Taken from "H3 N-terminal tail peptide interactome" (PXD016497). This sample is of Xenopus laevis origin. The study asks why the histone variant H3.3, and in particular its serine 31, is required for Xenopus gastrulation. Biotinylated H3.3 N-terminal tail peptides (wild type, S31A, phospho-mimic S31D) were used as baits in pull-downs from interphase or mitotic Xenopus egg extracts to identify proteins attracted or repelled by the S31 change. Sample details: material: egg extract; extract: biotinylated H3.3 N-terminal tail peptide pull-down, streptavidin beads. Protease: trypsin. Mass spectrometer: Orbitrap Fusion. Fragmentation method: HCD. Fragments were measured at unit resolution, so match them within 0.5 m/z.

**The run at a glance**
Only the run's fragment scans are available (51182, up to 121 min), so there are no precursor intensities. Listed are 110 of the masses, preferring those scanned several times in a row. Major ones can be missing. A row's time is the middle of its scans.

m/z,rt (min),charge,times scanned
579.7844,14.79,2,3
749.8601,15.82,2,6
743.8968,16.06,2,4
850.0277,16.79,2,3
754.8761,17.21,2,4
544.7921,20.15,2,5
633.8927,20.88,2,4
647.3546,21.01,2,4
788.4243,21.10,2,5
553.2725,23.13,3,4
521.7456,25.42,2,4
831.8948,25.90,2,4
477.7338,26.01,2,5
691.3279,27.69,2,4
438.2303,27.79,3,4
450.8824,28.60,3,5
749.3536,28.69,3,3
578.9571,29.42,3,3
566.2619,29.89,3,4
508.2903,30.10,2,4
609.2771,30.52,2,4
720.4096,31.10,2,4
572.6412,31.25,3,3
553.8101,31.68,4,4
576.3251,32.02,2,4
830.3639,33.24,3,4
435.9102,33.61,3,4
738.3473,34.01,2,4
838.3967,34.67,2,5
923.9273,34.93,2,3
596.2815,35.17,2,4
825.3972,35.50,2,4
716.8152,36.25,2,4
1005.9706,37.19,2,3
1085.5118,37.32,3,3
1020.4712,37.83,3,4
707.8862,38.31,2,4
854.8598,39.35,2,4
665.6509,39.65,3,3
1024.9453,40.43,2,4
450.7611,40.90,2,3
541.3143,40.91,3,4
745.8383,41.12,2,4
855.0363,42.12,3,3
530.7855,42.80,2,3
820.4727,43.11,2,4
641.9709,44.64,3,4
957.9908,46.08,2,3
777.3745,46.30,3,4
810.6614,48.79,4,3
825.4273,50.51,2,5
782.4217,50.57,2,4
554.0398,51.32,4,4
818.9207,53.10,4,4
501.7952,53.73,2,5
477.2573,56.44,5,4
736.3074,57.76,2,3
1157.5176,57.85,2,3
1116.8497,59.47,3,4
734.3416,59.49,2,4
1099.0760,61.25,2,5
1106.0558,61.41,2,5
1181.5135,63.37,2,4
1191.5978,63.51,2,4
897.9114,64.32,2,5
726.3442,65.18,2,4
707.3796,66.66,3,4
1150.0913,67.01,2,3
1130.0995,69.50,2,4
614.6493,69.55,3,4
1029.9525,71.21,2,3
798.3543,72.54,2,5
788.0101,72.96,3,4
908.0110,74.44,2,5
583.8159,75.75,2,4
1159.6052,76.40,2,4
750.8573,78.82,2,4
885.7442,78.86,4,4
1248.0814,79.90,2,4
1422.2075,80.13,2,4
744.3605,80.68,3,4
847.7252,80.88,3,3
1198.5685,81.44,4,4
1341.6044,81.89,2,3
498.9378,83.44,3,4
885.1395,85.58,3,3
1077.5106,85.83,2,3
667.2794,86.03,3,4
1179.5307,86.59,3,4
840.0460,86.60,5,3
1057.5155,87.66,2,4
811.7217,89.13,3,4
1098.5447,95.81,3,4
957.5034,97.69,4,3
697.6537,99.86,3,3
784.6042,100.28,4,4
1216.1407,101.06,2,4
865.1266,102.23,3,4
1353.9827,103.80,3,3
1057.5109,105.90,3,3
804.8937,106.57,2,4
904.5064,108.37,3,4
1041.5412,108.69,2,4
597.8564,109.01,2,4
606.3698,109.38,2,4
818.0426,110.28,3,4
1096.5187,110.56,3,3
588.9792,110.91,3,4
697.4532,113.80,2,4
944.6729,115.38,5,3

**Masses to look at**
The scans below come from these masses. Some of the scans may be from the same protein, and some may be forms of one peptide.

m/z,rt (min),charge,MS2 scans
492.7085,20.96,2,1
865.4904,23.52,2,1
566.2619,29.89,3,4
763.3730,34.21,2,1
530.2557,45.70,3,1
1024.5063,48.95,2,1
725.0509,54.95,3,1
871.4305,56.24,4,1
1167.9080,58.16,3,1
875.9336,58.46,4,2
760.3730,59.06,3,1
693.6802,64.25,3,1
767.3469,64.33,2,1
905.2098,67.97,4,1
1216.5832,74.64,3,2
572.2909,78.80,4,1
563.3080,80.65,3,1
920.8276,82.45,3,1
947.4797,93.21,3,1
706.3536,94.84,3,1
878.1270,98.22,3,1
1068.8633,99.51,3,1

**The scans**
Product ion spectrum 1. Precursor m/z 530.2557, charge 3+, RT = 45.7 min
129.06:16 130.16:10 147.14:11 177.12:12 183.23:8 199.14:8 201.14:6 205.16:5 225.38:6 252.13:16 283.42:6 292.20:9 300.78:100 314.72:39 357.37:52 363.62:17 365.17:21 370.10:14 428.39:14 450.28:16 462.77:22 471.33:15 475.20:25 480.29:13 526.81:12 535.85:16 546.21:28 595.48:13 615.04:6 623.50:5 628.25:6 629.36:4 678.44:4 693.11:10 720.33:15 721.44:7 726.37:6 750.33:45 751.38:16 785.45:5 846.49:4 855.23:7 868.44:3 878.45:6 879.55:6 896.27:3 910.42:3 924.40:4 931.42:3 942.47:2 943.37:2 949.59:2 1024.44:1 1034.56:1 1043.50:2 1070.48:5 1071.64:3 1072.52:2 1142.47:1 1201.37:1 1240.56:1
Rank 1: NHIPS[Phospho]PIGFASGPSK - 95%
Ions assigned:
750.33: y8
314.72: b6-H3PO4++
546.21: y6
475.20: y5
365.17: b3
363.62: b6++
129.06: y1-H2O
252.13: b2
751.38: y8 isotope
370.10: y4-H2O
147.14: y1
183.23: b3++
628.25: b6-H3PO4
726.37: b6
678.44: b13++
896.27: b8
942.47: y10-H2O
1043.50: b9
1240.56: b12-H2O

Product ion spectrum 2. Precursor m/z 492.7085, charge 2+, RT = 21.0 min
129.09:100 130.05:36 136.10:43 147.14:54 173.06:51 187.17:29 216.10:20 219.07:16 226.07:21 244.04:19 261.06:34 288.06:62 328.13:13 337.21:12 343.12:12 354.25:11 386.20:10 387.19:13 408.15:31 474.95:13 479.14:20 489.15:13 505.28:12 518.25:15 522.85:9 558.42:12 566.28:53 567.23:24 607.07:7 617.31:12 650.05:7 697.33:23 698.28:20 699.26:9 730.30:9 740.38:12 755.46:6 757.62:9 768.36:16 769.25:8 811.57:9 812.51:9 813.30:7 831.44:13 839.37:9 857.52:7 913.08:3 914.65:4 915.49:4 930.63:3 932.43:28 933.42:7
Rank 1: DGDMSAFNK - 99%
Ions assigned:
129.09: y1-H2O
288.06: b3
147.14: y1
566.28: y5
173.06: b2
261.06: y2
408.15: y3
567.23: y5 isotope
697.33: y6
479.14: y4
244.04: y2-NH3

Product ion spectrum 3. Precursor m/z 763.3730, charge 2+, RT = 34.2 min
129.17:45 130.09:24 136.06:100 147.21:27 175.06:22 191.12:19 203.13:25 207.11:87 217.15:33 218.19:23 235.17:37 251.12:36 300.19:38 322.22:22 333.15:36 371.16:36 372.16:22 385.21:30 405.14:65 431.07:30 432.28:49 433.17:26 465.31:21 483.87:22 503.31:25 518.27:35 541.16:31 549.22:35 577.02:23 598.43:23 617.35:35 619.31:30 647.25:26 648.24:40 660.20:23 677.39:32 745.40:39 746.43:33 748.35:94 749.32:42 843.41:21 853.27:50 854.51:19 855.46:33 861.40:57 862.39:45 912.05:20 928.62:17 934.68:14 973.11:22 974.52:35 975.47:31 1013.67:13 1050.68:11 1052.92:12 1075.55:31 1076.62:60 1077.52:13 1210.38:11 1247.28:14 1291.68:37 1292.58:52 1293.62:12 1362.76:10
Rank 1: YASETLLAQSEDAK - 99%
Ions assigned:
748.35: y7
207.11: a2
861.40: y8
129.17: y1-H2O
749.32: y7 isotope
1291.68: y12
235.17: b2
333.15: y3
549.22: y5
974.52: y9
217.15: b2-H2O
677.39: y6
1075.55: y10
147.21: y1
647.25: b6-H2O
660.20: y6-NH3
218.19: y2
322.22: b3
843.41: y8-H2O
1362.76: y13

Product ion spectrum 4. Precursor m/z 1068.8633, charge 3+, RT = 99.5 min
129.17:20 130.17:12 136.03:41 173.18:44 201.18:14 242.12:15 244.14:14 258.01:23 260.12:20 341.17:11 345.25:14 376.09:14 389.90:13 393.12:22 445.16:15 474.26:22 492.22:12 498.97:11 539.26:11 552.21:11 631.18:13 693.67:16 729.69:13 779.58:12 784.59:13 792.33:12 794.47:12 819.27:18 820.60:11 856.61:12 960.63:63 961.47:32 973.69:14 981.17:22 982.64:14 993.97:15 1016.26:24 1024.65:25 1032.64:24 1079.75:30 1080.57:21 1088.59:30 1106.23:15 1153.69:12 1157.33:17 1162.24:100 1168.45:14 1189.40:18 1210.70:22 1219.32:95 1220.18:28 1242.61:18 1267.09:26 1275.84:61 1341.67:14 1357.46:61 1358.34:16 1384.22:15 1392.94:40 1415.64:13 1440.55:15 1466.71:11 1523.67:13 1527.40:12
Rank 1: SLGYAYINFQQPADAERALDTMNFEVIK - 90%
Ions assigned:
1162.24: y20++
1219.32: y21++
960.63: y17++
1357.46: y23++
1275.84: y22++
173.18: a2
136.03: immonium Y
1392.94: y24++
1088.59: y19++
1024.65: y18++
258.01: b3
981.17: y8
393.12: a4
260.12: y2
819.27: y14++
1157.33: b10
242.12: y2-H2O
201.18: b2
492.22: b5
820.60: b15++
341.17: y3-H2O

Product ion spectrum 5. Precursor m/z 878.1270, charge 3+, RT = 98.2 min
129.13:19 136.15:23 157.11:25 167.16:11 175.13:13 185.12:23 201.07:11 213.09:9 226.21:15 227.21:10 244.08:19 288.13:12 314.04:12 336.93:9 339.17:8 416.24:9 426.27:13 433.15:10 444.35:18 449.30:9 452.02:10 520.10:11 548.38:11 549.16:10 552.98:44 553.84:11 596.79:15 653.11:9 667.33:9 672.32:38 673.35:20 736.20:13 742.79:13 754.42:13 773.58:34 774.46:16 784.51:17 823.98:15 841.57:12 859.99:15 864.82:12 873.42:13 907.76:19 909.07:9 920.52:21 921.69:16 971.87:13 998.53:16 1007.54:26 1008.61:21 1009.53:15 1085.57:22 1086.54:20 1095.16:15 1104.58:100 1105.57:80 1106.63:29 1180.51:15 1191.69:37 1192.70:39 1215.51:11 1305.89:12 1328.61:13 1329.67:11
Rank 1: GVSLSPGPGASVTSMLSPSFTPTSVIR - 99%
Ions assigned:
1104.58: y10
1105.57: y10 isotope
552.98: y10++
672.32: y6
1191.69: y11
773.58: y7
1007.54: y9
157.11: b2
920.52: y8
1008.61: y9 isotope
673.35: y6 isotope
129.13: a2
244.08: b3
444.35: b5
774.46: y7 isotope
1095.16: y22++
226.21: b3-H2O
175.13: y1
426.27: b5-H2O
1328.61: b15
288.13: y2 or y5++
1329.67: b15 isotope
653.11: y12++
336.93: y6++
667.33: a8
416.24: a5
339.17: b4-H2O

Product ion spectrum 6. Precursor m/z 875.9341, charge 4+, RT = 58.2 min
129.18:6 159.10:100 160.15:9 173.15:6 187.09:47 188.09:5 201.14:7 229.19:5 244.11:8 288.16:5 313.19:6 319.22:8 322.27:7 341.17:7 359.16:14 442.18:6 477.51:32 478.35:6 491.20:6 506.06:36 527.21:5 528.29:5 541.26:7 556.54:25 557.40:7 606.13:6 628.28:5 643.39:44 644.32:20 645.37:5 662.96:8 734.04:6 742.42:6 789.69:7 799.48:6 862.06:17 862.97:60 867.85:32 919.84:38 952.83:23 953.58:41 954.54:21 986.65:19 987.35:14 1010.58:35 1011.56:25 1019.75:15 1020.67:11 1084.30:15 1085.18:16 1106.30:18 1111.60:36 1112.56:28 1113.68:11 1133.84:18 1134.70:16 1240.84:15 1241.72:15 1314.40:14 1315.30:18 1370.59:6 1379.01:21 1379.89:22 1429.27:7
Rank 1: SVGDGETVEFDVVEGEKGAEAANVTGPGGVPVKGSR - 99%
Ions assigned:
159.10: a2
187.09: b2
643.39: y6
953.58: y10
919.84: y28+++
1111.60: y12
506.06: y11++
1010.58: y11
477.51: y10++
1112.56: y12 isotope
556.54: y12++ or y18+++
1011.56: y11 isotope
952.83: y29+++
1379.89: b29++
954.54: y10 isotope
1379.01: y28++
644.32: y6 isotope
1133.84: y24++
1084.30: y23++
1019.75: y22++
1240.84: y26++
1314.40: y27++ or b27-H2O++
359.16: b4
244.11: b3
319.22: y3
662.96: y14++
341.17: b4-H2O
322.27: y6++
799.48: y8
734.04: y16++
742.42: y7
606.13: y13++
527.21: b6-H2O
628.28: b7-H2O

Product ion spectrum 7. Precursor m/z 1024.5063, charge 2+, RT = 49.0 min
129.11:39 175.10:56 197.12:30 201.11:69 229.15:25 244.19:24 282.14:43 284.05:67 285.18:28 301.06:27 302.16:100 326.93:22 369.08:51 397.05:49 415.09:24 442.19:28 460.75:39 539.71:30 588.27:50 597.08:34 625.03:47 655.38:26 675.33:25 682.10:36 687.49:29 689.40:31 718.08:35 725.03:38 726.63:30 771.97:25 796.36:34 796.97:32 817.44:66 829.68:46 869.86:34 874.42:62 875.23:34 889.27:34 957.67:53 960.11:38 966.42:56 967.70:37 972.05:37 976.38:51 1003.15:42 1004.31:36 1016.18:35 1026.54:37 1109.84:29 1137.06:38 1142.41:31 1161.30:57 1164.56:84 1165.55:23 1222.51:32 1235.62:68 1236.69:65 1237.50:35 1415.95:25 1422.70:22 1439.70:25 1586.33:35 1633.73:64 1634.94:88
Rank 1: AETLPDSVASTSLSTTENPK - 99%
Ions assigned:
302.16: b3
1164.56: y11
201.11: b2
1235.62: y12
284.05: b3-H2O
817.44: y16++
1236.69: y12 isotope
1633.73: y16
874.42: y17++
976.38: y9
588.27: y5
129.11: y1-H2O
689.40: y6
539.71: y10++
244.19: y2
415.09: b4
1165.55: y11 isotope

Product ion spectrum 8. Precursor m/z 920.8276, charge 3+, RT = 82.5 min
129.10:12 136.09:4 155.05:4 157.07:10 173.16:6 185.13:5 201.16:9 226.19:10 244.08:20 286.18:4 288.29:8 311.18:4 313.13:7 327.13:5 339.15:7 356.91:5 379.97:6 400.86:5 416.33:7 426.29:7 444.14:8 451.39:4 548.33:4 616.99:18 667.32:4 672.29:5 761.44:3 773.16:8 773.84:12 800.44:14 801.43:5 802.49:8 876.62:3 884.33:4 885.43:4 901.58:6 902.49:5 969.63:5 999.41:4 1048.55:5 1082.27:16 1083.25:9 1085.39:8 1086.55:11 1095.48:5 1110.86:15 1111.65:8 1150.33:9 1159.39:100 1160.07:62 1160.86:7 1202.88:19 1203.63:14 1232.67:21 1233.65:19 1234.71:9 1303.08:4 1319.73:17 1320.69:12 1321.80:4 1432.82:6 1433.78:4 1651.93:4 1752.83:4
Compared with scan 5, the neutral mass is about 128.10 Da heavier. Shared peaks include that scan's b2, b3 and b5. Shifted by that mass, divided by the ion's charge: that scan's y6 to 800.44 (y7 here), y6++ to 400.86 (y7++ here), y7 to 901.58 (y8 here), y8 to 1048.55 (y9 here), y10 to 1232.67 (y11 here).
Rank 1: GVSLSPGPGASVTSMLSPSFTPTSVIRK - 99%
Ions assigned:
1159.39: y23++
1232.67: y11
244.08: b3
1202.88: y24++
1233.65: y11 isotope
616.99: y11++
1319.73: y12
1082.27: y21++
1110.86: y22++
800.44: y7
129.10: a2 or y1-H2O
1320.69: y12 isotope
157.07: b2
226.19: b3-H2O
1150.33: y23-H2O++
444.14: b5
802.49: y24+++
773.16: y23+++
339.15: b4-H2O
426.29: b5-H2O
416.33: y3
1432.82: y13
901.58: y8
801.43: y7 isotope
400.86: y7++
969.63: y18++
1048.55: y9
286.18: y2-NH3
451.39: y8++
1433.78: y13 isotope
667.32: a8
876.62: y16++

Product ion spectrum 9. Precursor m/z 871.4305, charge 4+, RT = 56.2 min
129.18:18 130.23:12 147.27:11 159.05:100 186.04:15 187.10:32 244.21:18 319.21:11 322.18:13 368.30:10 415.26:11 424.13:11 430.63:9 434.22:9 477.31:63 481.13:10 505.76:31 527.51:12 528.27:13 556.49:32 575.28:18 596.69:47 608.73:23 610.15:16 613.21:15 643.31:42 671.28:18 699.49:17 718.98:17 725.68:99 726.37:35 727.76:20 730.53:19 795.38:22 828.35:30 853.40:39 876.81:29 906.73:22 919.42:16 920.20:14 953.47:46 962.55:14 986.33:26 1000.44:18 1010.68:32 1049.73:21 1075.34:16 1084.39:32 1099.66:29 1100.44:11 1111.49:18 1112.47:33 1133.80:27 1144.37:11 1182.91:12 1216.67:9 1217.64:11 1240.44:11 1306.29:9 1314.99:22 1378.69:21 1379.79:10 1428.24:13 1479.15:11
Rank 1: SVGD[Dehydrated]GETVEFDVVEGEKGAEAANVTGPGGVPVKGSR - 15%; or SVGDGET[Dehydrated]VEFDVVEGEKGAEAANVTGPGGVPVKGSR - 15%; or SVGDGE[Dehydrated]TVEFDVVEGEKGAEAANVTGPGGVPVKGSR - 10%; or another sequence or form - 60%
The doubt is over which residue is modified.
Ions assigned (first sequence):
159.05: a2
477.31: y10++
953.47: y10
643.31: y6
187.10: b2
556.49: y18+++ or y12++
1010.68: y11
1084.39: y23++
505.76: y11++
828.35: a9
876.81: y27+++
1099.66: y34+++
1133.80: y24++
986.33: y30+++ or b10-NH3
1378.69: y28++ or y15-NH3
244.21: b3 or y2-H2O
1111.49: y12
610.15: b7-H2O
1428.24: y29++
528.27: y5-H2O
322.18: y6++
1182.91: y25++
1217.64: b12
319.21: y3
1479.15: y30++
1240.44: y26++

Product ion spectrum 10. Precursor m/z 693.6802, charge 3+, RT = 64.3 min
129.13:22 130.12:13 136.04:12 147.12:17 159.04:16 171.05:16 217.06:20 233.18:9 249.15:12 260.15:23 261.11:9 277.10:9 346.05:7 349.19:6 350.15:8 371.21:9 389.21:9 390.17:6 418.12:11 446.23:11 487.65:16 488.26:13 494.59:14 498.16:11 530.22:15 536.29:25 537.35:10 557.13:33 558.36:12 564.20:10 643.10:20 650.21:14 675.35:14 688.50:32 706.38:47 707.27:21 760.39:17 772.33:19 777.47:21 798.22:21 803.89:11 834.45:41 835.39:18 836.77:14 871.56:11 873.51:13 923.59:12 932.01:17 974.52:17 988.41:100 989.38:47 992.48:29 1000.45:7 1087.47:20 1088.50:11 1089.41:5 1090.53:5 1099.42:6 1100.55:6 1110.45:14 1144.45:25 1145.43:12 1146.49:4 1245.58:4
Rank 1: TDELREEDVGTGAGLFEIK - 99%
Ions assigned:
988.41: b8
706.38: y6
989.38: b8 isotope
834.45: y8
992.48: y10
536.29: y4
1144.45: b10
260.15: y2
129.13: y1-H2O
707.27: y6 isotope
777.47: y7
1087.47: b9
217.06: b2
772.33: b15++
835.39: y8 isotope
974.52: y10-H2O
760.39: y7-NH3
147.12: y1
932.01: y17++
873.51: b7
1145.43: b10 isotope
1088.50: b9 isotope
537.35: y4 isotope
371.21: y3-H2O
389.21: y3
346.05: b3
1245.58: b11

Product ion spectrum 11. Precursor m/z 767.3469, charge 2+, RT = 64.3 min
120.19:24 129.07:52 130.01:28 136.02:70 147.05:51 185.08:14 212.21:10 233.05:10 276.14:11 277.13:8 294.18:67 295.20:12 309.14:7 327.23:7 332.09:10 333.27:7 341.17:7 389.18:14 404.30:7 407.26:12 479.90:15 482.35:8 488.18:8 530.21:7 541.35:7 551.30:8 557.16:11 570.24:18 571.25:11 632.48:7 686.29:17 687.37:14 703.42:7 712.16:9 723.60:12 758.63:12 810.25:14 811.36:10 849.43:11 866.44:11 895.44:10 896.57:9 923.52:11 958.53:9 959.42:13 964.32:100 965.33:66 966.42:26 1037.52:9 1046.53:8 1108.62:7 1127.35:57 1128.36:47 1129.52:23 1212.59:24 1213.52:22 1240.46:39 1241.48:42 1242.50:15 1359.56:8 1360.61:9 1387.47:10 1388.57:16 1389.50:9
Rank 1: [Acetyl]-GARDDEYDYLFK - 99%
Ions assigned:
964.32: b8
136.02: immonium Y
294.18: y2
965.33: b8 isotope
1127.35: b9
129.07: y1-H2O
147.05: y1
1128.36: b9 isotope
1240.46: b10
120.19: immonium F
570.24: y4
686.29: b6
389.18: y3-H2O
959.42: y7-H2O
758.63: parent-H2O++
407.26: y3
557.16: b5
276.14: y2-H2O
849.43: b7
1387.47: b11
1359.56: a11
327.23: b3
309.14: b3-H2O

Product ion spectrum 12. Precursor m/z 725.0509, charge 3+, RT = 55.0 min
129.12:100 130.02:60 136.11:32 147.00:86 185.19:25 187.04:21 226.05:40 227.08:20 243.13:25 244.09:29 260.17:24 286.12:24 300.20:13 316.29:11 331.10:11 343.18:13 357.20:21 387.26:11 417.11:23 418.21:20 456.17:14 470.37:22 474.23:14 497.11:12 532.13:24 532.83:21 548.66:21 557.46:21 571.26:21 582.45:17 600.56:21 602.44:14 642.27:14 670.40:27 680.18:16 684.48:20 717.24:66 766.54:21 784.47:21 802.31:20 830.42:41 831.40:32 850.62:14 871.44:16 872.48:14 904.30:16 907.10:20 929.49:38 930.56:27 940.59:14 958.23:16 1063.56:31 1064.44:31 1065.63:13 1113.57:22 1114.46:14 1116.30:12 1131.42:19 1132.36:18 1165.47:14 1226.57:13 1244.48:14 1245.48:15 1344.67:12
Rank 1: NKPSGTETNDSLVLDKLTLQ - 99%
Ions assigned:
129.12: y1-H2O
147.00: y1
717.24: y6
830.42: y7
226.05: b2-NH3
929.49: y8
930.56: y8 isotope
260.17: y2
907.10: b17++
1131.42: b11
680.18: y12++
474.23: y4
850.62: b16++
1244.48: b12
602.44: y5
343.18: y3-H2O
1226.57: b12-H2O or y11-H2O

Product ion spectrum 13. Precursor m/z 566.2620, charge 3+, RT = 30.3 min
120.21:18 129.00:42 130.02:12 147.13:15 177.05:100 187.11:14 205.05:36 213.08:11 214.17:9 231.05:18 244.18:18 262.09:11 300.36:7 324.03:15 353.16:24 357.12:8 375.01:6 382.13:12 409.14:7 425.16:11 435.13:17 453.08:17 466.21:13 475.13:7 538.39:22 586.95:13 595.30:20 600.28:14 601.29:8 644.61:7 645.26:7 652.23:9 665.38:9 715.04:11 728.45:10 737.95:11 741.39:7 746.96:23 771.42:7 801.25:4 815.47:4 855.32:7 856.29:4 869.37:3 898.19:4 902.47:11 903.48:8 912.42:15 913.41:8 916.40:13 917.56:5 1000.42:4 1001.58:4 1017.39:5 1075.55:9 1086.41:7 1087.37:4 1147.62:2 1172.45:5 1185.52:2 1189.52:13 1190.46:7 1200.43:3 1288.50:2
Rank 1: GFGFVNYGNHEEAQK - 99%
Ions assigned:
177.05: a2
129.00: y1-H2O
205.05: b2
746.96: y13++
538.39: y9++ or b10-H2O++
595.30: y10++
244.18: b3-H2O
120.21: immonium F
147.13: y1
912.42: y8
187.11: b2-H2O
1189.52: y10
262.09: b3
737.95: y13-H2O++
1075.55: y9
913.41: y8 isotope
741.39: y6
1190.46: y10 isotope
855.32: y7
475.13: y4
409.14: b4
645.26: y11++
1172.45: y10-NH3
856.29: y7 isotope
1288.50: y11

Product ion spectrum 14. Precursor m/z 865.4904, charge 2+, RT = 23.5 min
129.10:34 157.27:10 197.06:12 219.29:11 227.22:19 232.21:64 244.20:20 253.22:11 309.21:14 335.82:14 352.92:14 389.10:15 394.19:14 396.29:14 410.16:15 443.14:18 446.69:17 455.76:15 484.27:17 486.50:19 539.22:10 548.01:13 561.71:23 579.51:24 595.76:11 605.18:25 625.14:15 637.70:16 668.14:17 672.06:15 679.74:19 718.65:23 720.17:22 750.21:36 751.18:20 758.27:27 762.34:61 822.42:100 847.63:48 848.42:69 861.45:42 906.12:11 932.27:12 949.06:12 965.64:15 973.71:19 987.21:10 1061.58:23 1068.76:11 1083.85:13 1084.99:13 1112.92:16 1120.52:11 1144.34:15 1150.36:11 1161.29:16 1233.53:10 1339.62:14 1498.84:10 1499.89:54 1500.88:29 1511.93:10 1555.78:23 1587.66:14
Rank 1: no peptide assigned

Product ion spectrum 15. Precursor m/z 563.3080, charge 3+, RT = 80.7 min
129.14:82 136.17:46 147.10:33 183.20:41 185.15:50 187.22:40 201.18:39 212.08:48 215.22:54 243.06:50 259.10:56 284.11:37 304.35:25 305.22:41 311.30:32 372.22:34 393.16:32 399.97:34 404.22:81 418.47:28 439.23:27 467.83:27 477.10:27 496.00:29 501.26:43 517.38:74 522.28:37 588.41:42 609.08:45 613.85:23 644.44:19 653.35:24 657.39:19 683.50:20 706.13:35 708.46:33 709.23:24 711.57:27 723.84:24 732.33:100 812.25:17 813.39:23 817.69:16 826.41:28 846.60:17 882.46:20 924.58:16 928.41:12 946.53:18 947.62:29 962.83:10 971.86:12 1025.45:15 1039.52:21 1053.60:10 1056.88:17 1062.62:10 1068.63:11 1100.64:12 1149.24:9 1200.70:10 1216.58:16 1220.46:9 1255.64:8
Rank 1: IEEEIQTLSQVLSAK - 99%
Ions assigned:
732.33: y7
129.14: y1-H2O
517.38: y5
215.22: a2
243.06: b2
501.26: b4
305.22: y3
201.18: y2-NH3
522.28: b9++
372.22: b3
147.10: y1
826.41: b7-NH3
723.84: y13++
683.50: b12-H2O++
946.53: y9

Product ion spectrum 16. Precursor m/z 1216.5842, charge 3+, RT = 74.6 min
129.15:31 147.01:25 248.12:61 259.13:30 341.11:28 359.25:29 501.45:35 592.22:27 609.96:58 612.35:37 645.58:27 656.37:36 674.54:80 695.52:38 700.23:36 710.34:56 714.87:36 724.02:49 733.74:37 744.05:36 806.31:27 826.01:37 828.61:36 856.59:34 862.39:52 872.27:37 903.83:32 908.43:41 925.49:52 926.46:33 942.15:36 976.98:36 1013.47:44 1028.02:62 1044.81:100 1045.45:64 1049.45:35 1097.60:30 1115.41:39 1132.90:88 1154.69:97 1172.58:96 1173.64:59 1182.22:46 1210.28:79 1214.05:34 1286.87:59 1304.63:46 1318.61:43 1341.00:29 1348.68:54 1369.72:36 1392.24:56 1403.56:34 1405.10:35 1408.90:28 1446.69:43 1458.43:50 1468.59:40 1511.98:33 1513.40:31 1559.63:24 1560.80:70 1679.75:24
Rank 1: VGGNRQSAGDFEEVLNSAANASATEPLTEKNLETQ - 90%
Ions assigned:
1172.58: y10
674.54: b13++
1560.80: y14
1045.45: y20++
248.12: y2
1173.64: y10 isotope
609.96: b12++
724.02: b14++
1446.69: b14
612.35: b6
129.15: a2 or y1-H2O
359.25: y3-H2O
341.11: b7-H2O++
147.01: y1
1559.63: b15

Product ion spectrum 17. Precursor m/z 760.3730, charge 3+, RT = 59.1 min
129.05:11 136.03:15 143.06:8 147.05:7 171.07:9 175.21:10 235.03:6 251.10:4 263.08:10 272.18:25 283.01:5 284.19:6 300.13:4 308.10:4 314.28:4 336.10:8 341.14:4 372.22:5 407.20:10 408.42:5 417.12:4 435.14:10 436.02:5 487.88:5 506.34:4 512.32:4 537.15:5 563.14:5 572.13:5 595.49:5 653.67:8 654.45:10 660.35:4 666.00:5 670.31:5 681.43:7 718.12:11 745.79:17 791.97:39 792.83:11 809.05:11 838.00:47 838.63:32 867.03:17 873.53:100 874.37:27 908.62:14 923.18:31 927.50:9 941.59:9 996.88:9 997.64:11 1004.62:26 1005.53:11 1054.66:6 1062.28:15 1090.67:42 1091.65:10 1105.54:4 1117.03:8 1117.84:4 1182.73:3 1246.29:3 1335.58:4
Rank 1: no peptide assigned

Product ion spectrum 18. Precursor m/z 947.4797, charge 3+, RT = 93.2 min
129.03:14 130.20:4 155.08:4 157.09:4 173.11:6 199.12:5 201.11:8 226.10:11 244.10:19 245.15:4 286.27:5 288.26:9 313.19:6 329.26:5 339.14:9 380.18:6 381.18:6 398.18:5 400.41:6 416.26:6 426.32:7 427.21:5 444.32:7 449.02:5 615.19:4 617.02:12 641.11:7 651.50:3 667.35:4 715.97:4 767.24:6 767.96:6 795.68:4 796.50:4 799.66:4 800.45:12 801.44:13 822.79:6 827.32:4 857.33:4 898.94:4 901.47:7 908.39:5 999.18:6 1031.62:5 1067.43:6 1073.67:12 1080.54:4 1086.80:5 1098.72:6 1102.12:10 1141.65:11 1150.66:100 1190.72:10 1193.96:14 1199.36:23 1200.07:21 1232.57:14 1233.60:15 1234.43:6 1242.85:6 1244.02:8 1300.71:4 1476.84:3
Against scan 8, this peptide measures about 79.96 Da heavier. Shared peaks include scan 8's b2, b3, b5, y3, y7, y8, y11 and y11++. Shifted by that mass, divided by the ion's charge: scan 8's y22++ to 1150.66, y23++ to 1199.36, y24++ to 1242.85.
Rank 1: GVSLSPGPGASVTSMLS[Phospho]PSFTPTSVIRK - 85%; or another sequence or form - 15%
Ions assigned:
1150.66: y22++
1199.36: y23++
244.10: b3
1233.60: y24-H2O++
129.03: a2 or y1-H2O
1193.96: y24-H3PO4++
1232.57: y11
800.45: y7
1073.67: y20++
617.02: y11++
1141.65: y22-H2O++
226.10: b3-H2O
339.14: b4-H2O
901.47: y8
444.32: b5
1242.85: y24++
416.26: y3
398.18: y3-H2O
1031.62: y9-NH3
157.09: b2
651.50: y12-H3PO4++

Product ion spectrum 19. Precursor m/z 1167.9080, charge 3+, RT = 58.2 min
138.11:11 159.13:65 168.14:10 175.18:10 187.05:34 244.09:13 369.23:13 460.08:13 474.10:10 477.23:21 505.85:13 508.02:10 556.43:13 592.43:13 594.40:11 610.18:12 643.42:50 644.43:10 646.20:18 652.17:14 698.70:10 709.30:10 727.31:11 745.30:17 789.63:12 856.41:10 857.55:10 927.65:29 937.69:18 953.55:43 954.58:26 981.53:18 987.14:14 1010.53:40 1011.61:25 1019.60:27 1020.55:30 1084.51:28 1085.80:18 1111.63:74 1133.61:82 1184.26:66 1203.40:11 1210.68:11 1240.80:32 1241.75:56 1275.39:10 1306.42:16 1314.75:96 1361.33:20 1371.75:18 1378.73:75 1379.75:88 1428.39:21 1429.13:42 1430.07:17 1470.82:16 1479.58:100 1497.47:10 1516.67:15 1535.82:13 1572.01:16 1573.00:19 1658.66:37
Rank 1: SVGDGETVEFDVVEGEKGAEAANVTGPGGVPVKGSR isolated at M+1 - 70%; or SVGDGETVEFDVVEGEKGAEAAN[Deamidated]VTGPGGVPVKGSR - 10%; or another sequence or form - 20%
Deamidation and a 13C precursor both add about 1 Da.
Ions assigned (first sequence):
1133.61: y24++
1378.73: y28++
1111.63: y12
159.13: a2
643.42: y6
953.55: y10
1010.53: y11
187.05: b2
1240.80: y26++
1084.51: y23++
1019.60: y22++
954.58: y10 isotope
1011.61: y11 isotope
477.23: y10++
1428.39: y29++
646.20: b7
745.30: b8
1572.01: y32++
505.85: y11++
244.09: b3
556.43: y12++ or y18+++
727.31: b8-H2O
1210.68: y13
175.18: y1
856.41: y9 or b9-H2O
644.43: y6 isotope

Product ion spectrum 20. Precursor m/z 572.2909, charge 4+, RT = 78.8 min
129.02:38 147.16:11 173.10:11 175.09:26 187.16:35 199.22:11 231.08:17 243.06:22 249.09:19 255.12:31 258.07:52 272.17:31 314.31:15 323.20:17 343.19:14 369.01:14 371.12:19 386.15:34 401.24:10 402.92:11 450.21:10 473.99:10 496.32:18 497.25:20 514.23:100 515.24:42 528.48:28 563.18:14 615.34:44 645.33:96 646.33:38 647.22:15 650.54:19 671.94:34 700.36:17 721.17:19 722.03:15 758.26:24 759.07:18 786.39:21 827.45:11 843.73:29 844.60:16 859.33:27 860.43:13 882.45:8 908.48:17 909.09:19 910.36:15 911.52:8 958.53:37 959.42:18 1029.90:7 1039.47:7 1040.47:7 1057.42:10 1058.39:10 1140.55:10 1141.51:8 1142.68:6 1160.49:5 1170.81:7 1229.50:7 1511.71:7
Rank 1: AGELTEDEVERVVTIMQNPR - 99%
Ions assigned:
514.23: y4
645.33: y5
258.07: b3
615.34: b11++
515.24: y4 isotope
646.33: y5 isotope
129.02: b2
958.53: y8 or y16++
386.15: y3
671.94: y11++
272.17: y2
255.12: y2-NH3
843.73: y14++
859.33: y7
175.09: y1
758.26: y6
786.39: y13++
497.25: y4-NH3
371.12: b4
721.17: y12++
496.32: y4-H2O
323.20: y5++
343.19: a4
860.43: y7 isotope
1057.42: y9
1039.47: y9-H2O
1511.71: b14-NH3
1229.50: b11

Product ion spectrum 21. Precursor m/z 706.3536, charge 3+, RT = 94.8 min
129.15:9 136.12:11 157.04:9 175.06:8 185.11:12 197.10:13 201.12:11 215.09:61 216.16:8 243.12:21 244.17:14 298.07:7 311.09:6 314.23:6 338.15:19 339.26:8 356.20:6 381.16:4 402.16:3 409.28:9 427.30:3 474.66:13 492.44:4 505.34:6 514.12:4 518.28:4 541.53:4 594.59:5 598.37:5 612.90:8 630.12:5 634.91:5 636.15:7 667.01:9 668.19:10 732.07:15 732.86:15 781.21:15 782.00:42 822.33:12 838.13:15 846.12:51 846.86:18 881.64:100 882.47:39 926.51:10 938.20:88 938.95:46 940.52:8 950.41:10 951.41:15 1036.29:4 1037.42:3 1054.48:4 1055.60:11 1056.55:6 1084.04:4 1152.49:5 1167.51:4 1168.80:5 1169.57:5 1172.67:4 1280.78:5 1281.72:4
Rank 1: EILAEVERNLQDAMQVCR - 99%
Ions assigned:
881.64: y15++
938.20: y16++
215.09: a2
846.12: y14++
243.12: b2
338.15: b3-H2O
732.86: b13-NH3++ or b13-H2O++
781.21: y13++
732.07: y12++
822.33: y7
950.41: y8
157.04: y1-H2O
409.28: b4-H2O
940.52: b8
175.06: y1
636.15: y5
505.34: y4
356.20: b3
1167.51: b10
1054.48: b9
427.30: b4

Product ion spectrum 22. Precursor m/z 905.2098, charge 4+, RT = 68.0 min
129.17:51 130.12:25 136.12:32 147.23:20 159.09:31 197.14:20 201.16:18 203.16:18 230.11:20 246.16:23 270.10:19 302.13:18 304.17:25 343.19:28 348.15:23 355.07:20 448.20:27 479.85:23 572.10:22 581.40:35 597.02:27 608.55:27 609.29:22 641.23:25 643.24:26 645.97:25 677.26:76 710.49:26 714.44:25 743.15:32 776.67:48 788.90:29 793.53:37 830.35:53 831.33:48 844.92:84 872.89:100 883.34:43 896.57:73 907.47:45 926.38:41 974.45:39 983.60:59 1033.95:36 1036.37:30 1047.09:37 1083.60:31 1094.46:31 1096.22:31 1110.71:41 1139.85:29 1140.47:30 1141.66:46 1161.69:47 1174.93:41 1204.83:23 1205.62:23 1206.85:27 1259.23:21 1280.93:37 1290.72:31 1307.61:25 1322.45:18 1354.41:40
Rank 1: FLRSVGDGETVEFDVVEGEKGAEAANVTGPGGVPVK isolated at M+1 - 90%
Ions assigned:
983.60: y21++
129.17: y1-H2O
776.67: y24+++ or y17++
1161.69: b22++ or b11
1354.41: b26++
1033.95: b19++
581.40: b11++
1290.72: b12
343.19: y3
710.49: y8
643.24: b6-NH3
645.97: b12++
246.16: y2
147.23: y1
302.13: b5++

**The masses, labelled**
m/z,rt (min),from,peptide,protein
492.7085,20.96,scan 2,DGDMSAFNK,eif4enif1.S
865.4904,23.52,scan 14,unlabelled,-
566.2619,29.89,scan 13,GFGFVNYGNHEEAQK,epabp-b (or a close relative)
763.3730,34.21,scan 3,YASETLLAQSEDAK,isy1.L
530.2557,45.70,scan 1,NHIPS[Phospho]PIGFASGPSK,eif4enif1.S
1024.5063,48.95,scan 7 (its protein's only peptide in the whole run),AETLPDSVASTSLSTTENPK,golga5.S (rests on one peptide)
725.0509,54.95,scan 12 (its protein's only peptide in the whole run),NKPSGTETNDSLVLDKLTLQ,gtf3a (rests on one peptide)
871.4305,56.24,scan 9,SVGD[Dehydrated]GETVEFDVVEGEKGAEAANVTGPGGVPVKGSR (only a guess),"ybx2-b (or a close relative), if the peptide is right"
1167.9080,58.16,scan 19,SVGDGETVEFDVVEGEKGAEAANVTGPGGVPVKGSR isolated at M+1 (uncertain),ybx2-b (or a close relative)
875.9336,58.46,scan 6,SVGDGETVEFDVVEGEKGAEAANVTGPGGVPVKGSR,ybx2-b (or a close relative)
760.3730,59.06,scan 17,unlabelled,-
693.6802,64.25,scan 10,TDELREEDVGTGAGLFEIK,cct3
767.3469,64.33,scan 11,[Acetyl]-GARDDEYDYLFK,rab11b.L
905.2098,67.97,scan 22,FLRSVGDGETVEFDVVEGEKGAEAANVTGPGGVPVK isolated at M+1,ybx2-b (or a close relative)
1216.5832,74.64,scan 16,VGGNRQSAGDFEEVLNSAANASATEPLTEKNLETQ,Tumor protein D52 (A0A974HER5)
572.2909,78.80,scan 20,AGELTEDEVERVVTIMQNPR,rps18.L
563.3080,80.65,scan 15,IEEEIQTLSQVLSAK,Tumor protein D52 (A0A974HER5)
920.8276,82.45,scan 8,GVSLSPGPGASVTSMLSPSFTPTSVIRK,eif4enif1.S
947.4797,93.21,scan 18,GVSLSPGPGASVTSMLS[Phospho]PSFTPTSVIRK,eif4enif1.S
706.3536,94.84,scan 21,EILAEVERNLQDAMQVCR,cct3
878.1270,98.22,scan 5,GVSLSPGPGASVTSMLSPSFTPTSVIR,eif4enif1.S
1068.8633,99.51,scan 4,SLGYAYINFQQPADAERALDTMNFEVIK,epabp-b

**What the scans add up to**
- Scans 1, 2, 5, 8 and 18: 4 peptides of Eukaryotic translation initiation factor 4E nuclear import factor 1 S homeolog isoform X1 (eif4enif1.S, A0A8J1LRY4). These scans cover residues 502-510, 603-617 and 698-725 of its 983 residues.
- Scans 4 and 13: 2 peptides of Embryonic polyadenylate-binding protein B (epabp-b, Q6GR16). These scans cover residues 51-78 and 232-246 of its 629 residues. 1 of the peptides could also come from a close relative.
- Scans 6, 19 and 22: 2 peptides of Y-box-binding protein 2-B (ybx2-b, P45441). These scans cover residues 82-120 of its 324 residues. Each could also come from a close relative. Scan 9 may belong here too.
- Scans 10 and 21: 2 peptides of T-complex protein 1 subunit gamma (cct3, P50143). These scans cover residues 334-352 and 381-398 of its 547 residues.
- Scans 15 and 16: 2 peptides of Tumor protein D52 (XELAEV_18033823mg, A0A974HER5). These scans cover residues 83-97 and 185-219 of its 219 residues.